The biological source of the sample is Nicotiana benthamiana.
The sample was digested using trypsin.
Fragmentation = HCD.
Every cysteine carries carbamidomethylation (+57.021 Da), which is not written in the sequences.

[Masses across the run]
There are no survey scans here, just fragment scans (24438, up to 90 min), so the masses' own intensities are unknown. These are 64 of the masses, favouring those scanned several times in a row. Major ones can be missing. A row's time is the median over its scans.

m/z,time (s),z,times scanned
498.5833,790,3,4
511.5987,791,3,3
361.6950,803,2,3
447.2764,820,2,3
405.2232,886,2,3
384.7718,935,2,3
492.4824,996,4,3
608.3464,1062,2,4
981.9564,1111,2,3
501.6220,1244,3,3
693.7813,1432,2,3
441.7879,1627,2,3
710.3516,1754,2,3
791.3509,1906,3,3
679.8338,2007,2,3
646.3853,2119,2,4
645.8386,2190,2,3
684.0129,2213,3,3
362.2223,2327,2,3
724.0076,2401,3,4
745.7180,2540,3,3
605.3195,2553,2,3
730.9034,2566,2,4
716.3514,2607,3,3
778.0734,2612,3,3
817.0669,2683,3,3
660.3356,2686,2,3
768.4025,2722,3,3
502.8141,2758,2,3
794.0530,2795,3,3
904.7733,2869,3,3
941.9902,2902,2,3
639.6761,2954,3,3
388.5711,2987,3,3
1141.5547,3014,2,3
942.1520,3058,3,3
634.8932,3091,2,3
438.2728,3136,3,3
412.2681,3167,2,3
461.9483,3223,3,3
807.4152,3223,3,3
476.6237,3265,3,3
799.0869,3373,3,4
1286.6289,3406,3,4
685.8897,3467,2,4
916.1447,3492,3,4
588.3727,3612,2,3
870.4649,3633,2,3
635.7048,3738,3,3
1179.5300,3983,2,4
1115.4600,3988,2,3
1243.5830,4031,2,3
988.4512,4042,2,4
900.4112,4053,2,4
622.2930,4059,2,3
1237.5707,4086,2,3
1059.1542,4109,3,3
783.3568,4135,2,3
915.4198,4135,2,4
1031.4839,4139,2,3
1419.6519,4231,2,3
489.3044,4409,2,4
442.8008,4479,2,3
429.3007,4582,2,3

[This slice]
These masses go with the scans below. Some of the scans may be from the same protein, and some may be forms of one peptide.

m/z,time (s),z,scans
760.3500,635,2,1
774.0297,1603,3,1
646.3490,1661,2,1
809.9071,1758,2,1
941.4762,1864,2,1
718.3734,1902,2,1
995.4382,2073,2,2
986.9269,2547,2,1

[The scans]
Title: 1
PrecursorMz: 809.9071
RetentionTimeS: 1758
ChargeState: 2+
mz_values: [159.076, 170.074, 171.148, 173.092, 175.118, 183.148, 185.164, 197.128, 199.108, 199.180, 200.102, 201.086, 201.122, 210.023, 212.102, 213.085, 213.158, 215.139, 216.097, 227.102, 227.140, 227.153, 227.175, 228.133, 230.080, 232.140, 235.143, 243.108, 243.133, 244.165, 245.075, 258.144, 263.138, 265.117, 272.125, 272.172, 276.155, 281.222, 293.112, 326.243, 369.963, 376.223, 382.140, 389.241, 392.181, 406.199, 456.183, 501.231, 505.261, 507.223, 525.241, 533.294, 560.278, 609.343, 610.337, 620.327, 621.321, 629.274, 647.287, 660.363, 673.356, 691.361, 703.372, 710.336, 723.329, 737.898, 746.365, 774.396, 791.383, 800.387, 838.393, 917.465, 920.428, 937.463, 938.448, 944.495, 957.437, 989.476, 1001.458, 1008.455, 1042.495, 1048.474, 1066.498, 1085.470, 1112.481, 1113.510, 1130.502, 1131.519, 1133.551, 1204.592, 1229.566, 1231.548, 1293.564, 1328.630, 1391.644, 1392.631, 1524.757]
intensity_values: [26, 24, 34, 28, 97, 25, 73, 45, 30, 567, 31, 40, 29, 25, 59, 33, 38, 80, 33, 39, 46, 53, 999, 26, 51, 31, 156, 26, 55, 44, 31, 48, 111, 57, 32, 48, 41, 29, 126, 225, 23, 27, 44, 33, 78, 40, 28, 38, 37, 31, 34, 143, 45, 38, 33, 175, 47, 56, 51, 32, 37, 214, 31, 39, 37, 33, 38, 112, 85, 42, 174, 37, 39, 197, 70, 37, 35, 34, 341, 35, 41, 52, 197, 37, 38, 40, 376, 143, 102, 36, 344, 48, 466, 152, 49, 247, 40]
Suggested sequence: LLVYEYM[Oxidation]ASGSLEK (99%)
Peak labels: 276.155 y2, 389.241 y3, 533.294 y5, 620.327 y6, 691.361 y7, 838.393 y8, 1001.458 y9, 501.231 y9++, 1130.502 y10, 1293.564 y11, 647.287 y11++, 1392.631 y12, 227.175 b2, 326.243 b3, 258.144 y2-H2O, 673.356 y7-H2O, 774.396 y8-CH4SO, 937.463 y9-CH4SO, 1066.498 y10-CH4SO, 1112.481 y10-H2O, 1229.566 y11-CH4SO, 1328.630 y12-CH4SO, 199.180 a2, 159.076 int(AS), 185.164 int(LV-CO), 201.122 int(SL), 213.158 int(LV), 215.139 int(LE-CO), 216.097 int(ASG), 235.143 int(VY-CO), 243.133 int(LE), 263.138 int(VY), 265.117 int(YE-CO), 293.112 int(YE), 376.223 int(LVY), 382.140 int(YM[Oxidation]A), 392.181 int(VYE), 505.261 int(LVYE)

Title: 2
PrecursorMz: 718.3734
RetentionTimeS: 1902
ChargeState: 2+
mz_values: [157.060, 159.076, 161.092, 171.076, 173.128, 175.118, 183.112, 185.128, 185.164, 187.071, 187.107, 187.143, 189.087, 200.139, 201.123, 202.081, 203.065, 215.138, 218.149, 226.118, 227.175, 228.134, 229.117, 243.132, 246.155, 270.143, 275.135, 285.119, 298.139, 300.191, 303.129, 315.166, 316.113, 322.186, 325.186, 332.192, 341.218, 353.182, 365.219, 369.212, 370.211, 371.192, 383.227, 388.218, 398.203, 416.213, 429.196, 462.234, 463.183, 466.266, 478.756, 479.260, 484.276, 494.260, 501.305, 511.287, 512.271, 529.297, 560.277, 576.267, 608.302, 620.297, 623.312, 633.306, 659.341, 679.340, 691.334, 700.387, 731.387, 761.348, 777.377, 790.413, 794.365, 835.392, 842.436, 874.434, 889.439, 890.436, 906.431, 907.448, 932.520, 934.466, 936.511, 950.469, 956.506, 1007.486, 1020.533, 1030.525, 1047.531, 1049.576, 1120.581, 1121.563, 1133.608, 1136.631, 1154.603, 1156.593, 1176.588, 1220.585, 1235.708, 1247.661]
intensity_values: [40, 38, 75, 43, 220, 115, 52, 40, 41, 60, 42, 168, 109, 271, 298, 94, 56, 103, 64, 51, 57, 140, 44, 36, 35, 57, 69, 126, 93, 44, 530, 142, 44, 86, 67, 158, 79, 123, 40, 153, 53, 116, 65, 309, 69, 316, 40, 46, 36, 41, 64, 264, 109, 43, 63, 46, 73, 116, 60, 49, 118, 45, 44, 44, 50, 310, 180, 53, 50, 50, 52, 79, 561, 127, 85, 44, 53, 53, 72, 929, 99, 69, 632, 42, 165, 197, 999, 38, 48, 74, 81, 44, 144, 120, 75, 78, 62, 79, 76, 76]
Suggested sequence: TSNILLDAEFNAK (99%)
Peak labels: 218.149 y2, 332.192 y3, 479.260 y4, 608.302 y5, 679.340 y6, 794.365 y7, 907.448 y8, 1020.533 y9, 1133.608 y10, 1247.661 y11, 189.087 b2, 303.129 b3, 416.213 b4, 529.297 b5, 200.139 y2-H2O, 201.123 y2-NH3, 315.166 y3-NH3, 462.234 y4-NH3, 889.439 y8-H2O, 659.341 y12-NH3++, 171.076 b2-H2O, 285.119 b3-H2O, 398.203 b4-H2O, 511.287 b5-H2O, 512.271 b5-NH3, 161.092 a2, 275.135 a3, 388.218 a4, 501.305 a5, 159.076 int(DA-CO), 187.071 int(DA), 202.081 int(SN), 227.175 int(IL), 228.134 int(NI), 229.117 int(LD), 316.113 int(DAE), 341.218 int(NIL), 429.196 int(LDAE), 463.183 int(DAEF), 890.436 y8-H2O M+1

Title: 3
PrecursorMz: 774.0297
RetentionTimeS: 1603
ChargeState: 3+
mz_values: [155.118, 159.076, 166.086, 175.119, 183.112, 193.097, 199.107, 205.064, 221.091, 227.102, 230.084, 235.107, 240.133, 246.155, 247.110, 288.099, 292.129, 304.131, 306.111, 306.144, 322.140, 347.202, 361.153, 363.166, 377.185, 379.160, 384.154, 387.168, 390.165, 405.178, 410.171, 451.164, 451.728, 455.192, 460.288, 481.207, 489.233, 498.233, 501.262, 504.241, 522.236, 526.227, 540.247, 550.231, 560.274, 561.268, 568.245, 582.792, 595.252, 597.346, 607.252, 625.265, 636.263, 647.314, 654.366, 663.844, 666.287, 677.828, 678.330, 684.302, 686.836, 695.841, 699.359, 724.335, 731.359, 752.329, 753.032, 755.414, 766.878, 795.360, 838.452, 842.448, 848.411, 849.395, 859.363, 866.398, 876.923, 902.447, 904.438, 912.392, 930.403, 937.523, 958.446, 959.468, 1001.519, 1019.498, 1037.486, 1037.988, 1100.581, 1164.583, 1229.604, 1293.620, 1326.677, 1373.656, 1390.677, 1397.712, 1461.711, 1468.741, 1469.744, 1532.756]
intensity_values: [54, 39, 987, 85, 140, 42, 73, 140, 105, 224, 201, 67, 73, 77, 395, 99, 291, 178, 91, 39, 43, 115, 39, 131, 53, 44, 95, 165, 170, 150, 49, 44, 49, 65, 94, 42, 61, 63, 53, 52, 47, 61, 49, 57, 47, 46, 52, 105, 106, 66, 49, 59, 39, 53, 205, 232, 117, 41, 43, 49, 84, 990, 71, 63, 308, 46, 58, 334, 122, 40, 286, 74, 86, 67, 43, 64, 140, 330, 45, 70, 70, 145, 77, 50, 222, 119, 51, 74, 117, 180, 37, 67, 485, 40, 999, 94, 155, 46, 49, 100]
Suggested sequence: VM[Oxidation]GTYGYAAPEYVM[Oxidation]TGHLTAR (99%)
Peak labels: 175.119 y1, 246.155 y2, 347.202 y3, 460.288 y4, 597.346 y5, 654.366 y6, 755.414 y7, 902.447 y8, 451.728 y8++, 1001.519 y9, 501.262 y9++, 1164.583 y10, 582.792 y10++, 1293.620 y11, 647.314 y11++, 1390.677 y12, 695.841 y12++, 1461.711 y13, 731.359 y13++, 1532.756 y14, 766.878 y14++, 848.411 y15++, 876.923 y16++, 958.446 y17++, 1037.486 y19++, 247.110 b2, 304.131 b3, 405.178 b4, 568.245 b5, 625.265 b6, 859.363 b8, 930.403 b9, 838.452 y8-CH4SO, 937.523 y9-CH4SO, 1100.581 y10-CH4SO, 1326.677 y12-CH4SO, 1373.656 y12-NH3, 663.844 y12-CH4SO++, 686.836 y12-H2O++, 1397.712 y13-CH4SO, 699.359 y13-CH4SO++, 1468.741 y14-CH4SO, 183.112 b2-CH4SO, 240.133 b3-CH4SO, 387.168 b4-H2O, 504.241 b5-CH4SO, 550.231 b5-H2O, 561.268 b6-CH4SO, 607.252 b6-H2O, 795.360 b8-CH4SO, 866.398 b9-CH4SO, 912.392 b9-H2O, 377.185 a4, 540.247 a5, 159.076 int(GT), 193.097 int(YG-CO), 199.107 int(PE-CO), 205.064 int(M[Oxidation]G), 221.091 int(YG), 227.102 int(PE), 235.107 int(YA), 288.099 int(M[Oxidation]GT-H2O), 292.129 int(GYA), 306.111 int(M[Oxidation]GT), 306.144 int(YAA), 322.140 int(GTY), 363.166 int(GYAA), 379.160 int(GTYG), 384.154 int(YGY), 390.165 int(PEY), 410.171 int(YVM[Oxidation]), 455.192 int(YGYA), 489.233 int(PEYV), 1037.988 y19++ M+1, 1469.744 y14-CH4SO M+1

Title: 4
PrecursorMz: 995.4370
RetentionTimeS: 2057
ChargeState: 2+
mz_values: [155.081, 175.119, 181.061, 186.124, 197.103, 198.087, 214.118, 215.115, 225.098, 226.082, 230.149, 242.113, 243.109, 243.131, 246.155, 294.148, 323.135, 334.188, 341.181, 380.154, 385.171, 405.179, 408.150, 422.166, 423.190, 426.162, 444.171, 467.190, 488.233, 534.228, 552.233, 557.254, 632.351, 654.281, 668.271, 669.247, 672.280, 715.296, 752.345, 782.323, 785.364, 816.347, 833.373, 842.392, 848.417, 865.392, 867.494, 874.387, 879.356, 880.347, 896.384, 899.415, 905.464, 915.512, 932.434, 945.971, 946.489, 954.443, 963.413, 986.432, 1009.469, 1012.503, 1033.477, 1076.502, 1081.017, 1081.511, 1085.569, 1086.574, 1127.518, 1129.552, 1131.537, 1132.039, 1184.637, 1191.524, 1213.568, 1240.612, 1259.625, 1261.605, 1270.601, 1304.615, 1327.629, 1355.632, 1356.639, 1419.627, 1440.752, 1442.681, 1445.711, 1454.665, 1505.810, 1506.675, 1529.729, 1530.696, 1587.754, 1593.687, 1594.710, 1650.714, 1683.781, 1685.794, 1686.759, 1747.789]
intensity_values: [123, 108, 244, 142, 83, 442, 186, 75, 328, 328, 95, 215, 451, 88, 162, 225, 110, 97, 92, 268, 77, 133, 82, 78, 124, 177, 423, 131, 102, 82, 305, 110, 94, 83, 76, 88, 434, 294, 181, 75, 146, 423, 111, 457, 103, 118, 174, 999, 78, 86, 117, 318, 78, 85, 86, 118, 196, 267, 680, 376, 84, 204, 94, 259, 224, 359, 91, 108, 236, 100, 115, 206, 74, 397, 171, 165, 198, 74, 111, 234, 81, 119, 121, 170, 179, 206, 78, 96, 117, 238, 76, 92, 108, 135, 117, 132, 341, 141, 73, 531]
Suggested sequence: QNPGSSDLDIFTYEEM[Oxidation]K (99%)
Peak labels: 294.148 y2, 423.190 y3, 552.233 y4, 715.296 y5, 816.347 y6, 963.413 y7, 1076.502 y8, 1191.524 y9, 1304.615 y10, 1419.627 y11, 1506.675 y12, 1593.687 y13, 1650.714 y14, 1747.789 y15, 874.387 y15++, 243.109 b2, 230.149 y2-CH4SO, 405.179 y3-H2O, 488.233 y4-CH4SO, 534.228 y4-H2O, 752.345 y6-CH4SO, 899.415 y7-CH4SO, 1012.503 y8-CH4SO, 1127.518 y9-CH4SO, 1240.612 y10-CH4SO, 1355.632 y11-CH4SO, 1683.781 y15-CH4SO, 842.392 y15-CH4SO++, 865.392 y15-H2O++, 225.098 b2-H2O, 226.082 b2-NH3, 323.135 b3-NH3, 380.154 b4-NH3, 467.190 b5-NH3, 668.271 b7-H2O, 669.247 b7-NH3, 782.323 b8-NH3, 896.384 b9-H2O, 1009.469 b10-H2O, 215.115 a2, 986.432 precursor-H2O++, 155.081 int(PG), 242.113 int(PGS), 444.171 int(PGSSD), 557.254 int(PGSSDL), 1356.639 y11-CH4SO M+1

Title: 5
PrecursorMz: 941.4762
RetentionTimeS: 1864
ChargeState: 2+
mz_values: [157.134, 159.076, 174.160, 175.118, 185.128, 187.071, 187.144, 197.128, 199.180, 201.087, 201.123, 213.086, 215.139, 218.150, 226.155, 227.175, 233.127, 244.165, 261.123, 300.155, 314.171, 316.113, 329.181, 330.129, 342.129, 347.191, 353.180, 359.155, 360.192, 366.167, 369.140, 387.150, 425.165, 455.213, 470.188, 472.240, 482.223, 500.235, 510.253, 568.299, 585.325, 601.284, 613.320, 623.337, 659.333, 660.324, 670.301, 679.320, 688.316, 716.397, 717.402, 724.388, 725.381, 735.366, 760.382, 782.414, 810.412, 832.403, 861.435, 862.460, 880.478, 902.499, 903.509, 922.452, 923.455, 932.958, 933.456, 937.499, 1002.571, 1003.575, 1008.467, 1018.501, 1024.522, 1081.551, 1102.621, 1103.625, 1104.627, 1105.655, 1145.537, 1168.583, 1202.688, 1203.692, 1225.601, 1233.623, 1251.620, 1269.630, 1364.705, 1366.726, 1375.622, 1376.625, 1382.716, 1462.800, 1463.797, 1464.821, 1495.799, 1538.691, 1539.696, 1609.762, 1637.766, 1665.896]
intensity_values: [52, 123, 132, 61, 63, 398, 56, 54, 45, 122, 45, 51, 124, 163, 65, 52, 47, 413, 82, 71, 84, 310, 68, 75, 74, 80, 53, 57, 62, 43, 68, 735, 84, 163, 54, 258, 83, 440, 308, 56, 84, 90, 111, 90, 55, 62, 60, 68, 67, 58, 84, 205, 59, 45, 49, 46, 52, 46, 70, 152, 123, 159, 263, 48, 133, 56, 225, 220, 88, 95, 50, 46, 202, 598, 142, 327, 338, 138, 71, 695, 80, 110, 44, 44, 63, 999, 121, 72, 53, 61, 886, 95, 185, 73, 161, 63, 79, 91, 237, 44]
Suggested sequence: GEEAILTSGSGGVTLYEAK (99%)
Peak labels: 218.150 y2, 347.191 y3, 510.253 y4, 623.337 y5, 724.388 y6, 880.478 y8, 937.499 y9, 1024.522 y10, 1081.551 y11, 1168.583 y12, 1269.630 y13, 1382.716 y14, 1495.799 y15, 187.071 b2, 316.113 b3, 387.150 b4, 500.235 b5, 613.320 b6, 201.123 y2-NH3, 329.181 y3-H2O, 862.460 y8-H2O, 1251.620 y13-H2O, 1364.705 y14-H2O, 369.140 b4-H2O, 482.223 b5-H2O, 159.076 a2, 359.155 a4, 472.240 a5, 585.325 a6, 932.958 precursor-NH3++, 157.134 int(AI-CO), 185.128 int(AI), 187.144 int(LT-CO), 197.128 int(LT-H2O), 199.180 int(IL-CO), 201.087 int(EA), 215.139 int(LT), 227.175 int(IL), 314.171 int(EAI), 330.129 int(EEA)

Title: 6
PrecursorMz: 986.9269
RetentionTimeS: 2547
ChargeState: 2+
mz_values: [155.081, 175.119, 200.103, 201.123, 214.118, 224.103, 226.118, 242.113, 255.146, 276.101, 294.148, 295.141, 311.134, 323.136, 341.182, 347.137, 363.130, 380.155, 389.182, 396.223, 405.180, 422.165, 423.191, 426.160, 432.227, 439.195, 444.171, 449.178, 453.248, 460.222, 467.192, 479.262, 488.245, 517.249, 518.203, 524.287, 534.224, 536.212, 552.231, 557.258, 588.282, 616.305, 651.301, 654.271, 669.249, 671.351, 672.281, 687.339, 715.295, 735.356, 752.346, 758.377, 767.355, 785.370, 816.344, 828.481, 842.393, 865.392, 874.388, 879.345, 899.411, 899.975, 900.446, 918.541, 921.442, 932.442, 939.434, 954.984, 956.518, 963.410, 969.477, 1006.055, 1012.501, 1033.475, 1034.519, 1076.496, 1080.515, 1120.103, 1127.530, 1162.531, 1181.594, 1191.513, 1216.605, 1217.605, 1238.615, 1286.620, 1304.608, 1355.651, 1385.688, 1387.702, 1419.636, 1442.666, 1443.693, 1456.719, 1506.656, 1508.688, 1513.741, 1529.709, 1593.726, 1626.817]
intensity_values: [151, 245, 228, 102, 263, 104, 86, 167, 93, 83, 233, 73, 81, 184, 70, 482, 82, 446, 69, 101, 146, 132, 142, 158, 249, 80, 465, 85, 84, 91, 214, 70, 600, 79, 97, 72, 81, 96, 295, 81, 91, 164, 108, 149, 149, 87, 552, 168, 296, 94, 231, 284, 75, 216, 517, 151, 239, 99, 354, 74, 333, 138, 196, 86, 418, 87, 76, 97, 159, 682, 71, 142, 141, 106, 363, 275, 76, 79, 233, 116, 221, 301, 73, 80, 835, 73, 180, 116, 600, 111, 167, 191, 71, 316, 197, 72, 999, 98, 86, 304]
Compared with scan 4, this peptide measures about 17.02 Da lighter. Recurring here: that scan's y6, y7, y8, y9, y10, y11, y12 and y15++.
Suggested sequence: [Gln->pyro-Glu]-QNPGSSDLDIFTYEEM[Oxidation]K (99%)
Peak labels: 294.148 y2, 423.191 y3, 552.231 y4, 715.295 y5, 816.344 y6, 963.410 y7, 1076.496 y8, 1191.513 y9, 1304.608 y10, 1419.636 y11, 1506.656 y12, 874.388 y15++, 323.136 b3, 380.155 b4, 467.192 b5, 669.249 b7, 405.180 y3-H2O, 534.224 y4-H2O, 651.301 y5-CH4SO, 752.346 y6-CH4SO, 899.411 y7-CH4SO, 1012.501 y8-CH4SO, 1127.530 y9-CH4SO, 1442.666 y12-CH4SO, 1529.709 y13-CH4SO, 842.393 y15-CH4SO++, 865.392 y15-H2O++, 363.130 b4-NH3, 449.178 b5-H2O, 536.212 b6-H2O, 879.345 b9-H2O, 295.141 a3, 439.195 a5, 224.103 int(PGS-H2O), 242.113 int(PGS), 444.171 int(PGSSD), 557.258 int(PGSSDL)
Likely also present: AGAM[Oxidation]IGAFGFLYAAQPTDR, charge 2, m/z 986.98; its peaks: 175.119 y1, 200.103 b3, 347.137 b4, 460.222 b5, 488.245 y4, 588.282 b7, 616.305 y5, 687.339 y6, 758.377 y7, 921.442 y8, 939.434 b10, 1034.519 y9, 1181.594 y10, 1238.615 y11, 1286.620 b13, 1385.688 y12, 1456.719 y13, 1513.741 y14, 1626.817 y15

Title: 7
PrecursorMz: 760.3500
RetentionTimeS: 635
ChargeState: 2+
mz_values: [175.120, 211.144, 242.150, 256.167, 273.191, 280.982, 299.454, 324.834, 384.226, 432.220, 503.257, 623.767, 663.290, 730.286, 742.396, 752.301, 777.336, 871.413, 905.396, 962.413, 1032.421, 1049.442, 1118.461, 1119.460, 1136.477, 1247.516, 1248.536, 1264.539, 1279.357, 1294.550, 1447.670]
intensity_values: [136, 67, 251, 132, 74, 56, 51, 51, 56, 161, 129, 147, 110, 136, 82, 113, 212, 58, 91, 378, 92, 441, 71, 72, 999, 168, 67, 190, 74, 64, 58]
Suggested sequence: AALQSSGQNCAGAER (99%)
Peak labels: 175.120 y1, 432.220 y4, 503.257 y5, 663.290 y6, 777.336 y7, 905.396 y8, 962.413 y9, 1049.442 y10, 1136.477 y11, 1264.539 y12, 256.167 b3, 384.226 b4, 1032.421 y10-NH3, 1118.461 y11-H2O, 1119.460 y11-NH3, 1247.516 y12-NH3, 623.767 y12-H2O++, 242.150 int(LQ)

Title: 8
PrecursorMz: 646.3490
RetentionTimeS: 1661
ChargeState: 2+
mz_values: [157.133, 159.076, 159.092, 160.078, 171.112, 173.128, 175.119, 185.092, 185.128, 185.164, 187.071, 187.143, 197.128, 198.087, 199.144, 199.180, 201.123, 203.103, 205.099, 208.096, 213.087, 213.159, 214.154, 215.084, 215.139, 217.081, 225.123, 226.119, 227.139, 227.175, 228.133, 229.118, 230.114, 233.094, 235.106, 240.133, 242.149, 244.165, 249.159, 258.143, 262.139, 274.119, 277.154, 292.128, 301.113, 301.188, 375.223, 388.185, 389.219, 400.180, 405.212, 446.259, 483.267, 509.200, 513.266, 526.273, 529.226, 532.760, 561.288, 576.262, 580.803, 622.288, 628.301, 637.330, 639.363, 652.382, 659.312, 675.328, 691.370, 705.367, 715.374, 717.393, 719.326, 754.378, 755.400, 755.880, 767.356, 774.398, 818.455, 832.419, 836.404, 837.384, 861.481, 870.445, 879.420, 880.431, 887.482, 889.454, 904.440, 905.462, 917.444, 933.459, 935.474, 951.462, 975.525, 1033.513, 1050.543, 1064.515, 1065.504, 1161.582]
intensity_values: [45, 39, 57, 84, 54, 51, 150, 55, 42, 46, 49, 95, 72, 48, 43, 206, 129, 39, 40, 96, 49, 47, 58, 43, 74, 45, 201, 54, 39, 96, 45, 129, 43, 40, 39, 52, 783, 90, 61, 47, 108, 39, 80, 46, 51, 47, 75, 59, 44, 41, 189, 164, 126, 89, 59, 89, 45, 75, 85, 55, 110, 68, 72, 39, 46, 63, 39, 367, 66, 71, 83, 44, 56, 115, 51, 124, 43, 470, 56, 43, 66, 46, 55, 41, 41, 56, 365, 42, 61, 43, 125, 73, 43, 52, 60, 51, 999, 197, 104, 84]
Suggested sequence: LQYLVNDALDK (99%)
Peak labels: 262.139 y2, 375.223 y3, 446.259 y4, 561.288 y5, 675.328 y6, 774.398 y7, 887.482 y8, 1050.543 y9, 242.149 b2, 405.212 b3, 1033.513 y9-NH3, 1161.582 y10-NH3, 580.803 y10-H2O++, 225.123 b2-NH3, 388.185 b3-NH3, 214.154 a2, 157.133 int(AL-CO), 159.076 int(DA-CO), 185.128 int(AL), 185.164 int(LV-CO), 187.071 int(DA), 201.123 int(LD-CO), 213.159 int(LV), 229.118 int(LD), 249.159 int(YL-CO), 277.154 int(YL), 292.128 int(QY), 301.113 int(NDA), 400.180 int(VNDA)

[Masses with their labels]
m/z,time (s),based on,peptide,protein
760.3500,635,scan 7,AALQSSGQNCAGAER,Aldehyde dehydrogenase 22A1 (A0A1U7XQ09)
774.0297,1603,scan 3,VM[Oxidation]GTYGYAAPEYVM[Oxidation]TGHLTAR,non-specific serine/threonine protein kinase (A0A1U7X297)
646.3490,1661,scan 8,LQYLVNDALDK,Aldehyde dehydrogenase 22A1 (A0A1U7XQ09)
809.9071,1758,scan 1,LLVYEYM[Oxidation]ASGSLEK,non-specific serine/threonine protein kinase (A0A1U7X297)
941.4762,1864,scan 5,GEEAILTSGSGGVTLYEAK,non-specific serine/threonine protein kinase (A0A1U7X297)
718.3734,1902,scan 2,TSNILLDAEFNAK,non-specific serine/threonine protein kinase (A0A1U7X297)
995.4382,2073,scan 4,QNPGSSDLDIFTYEEM[Oxidation]K,non-specific serine/threonine protein kinase (A0A1U7X297)
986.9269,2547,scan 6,[Gln->pyro-Glu]-QNPGSSDLDIFTYEEM[Oxidation]K,non-specific serine/threonine protein kinase (A0A1U7X297)

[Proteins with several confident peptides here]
- Scans 1, 2, 3, 4, 5 and 6: 5 peptides of non-specific serine/threonine protein kinase (LOC104234411, A0A1U7X297, Nicotiana sylvestris). These scans cover residues 65-81, 164-177, 220-232, 254-274 and 373-391 of its 444 residues.
- Scans 7 and 8: 2 peptides of Aldehyde dehydrogenase 22A1 (LOC104236370, A0A1U7XQ09, Nicotiana sylvestris). These scans cover residues 319-333 and 379-389 of its 592 residues.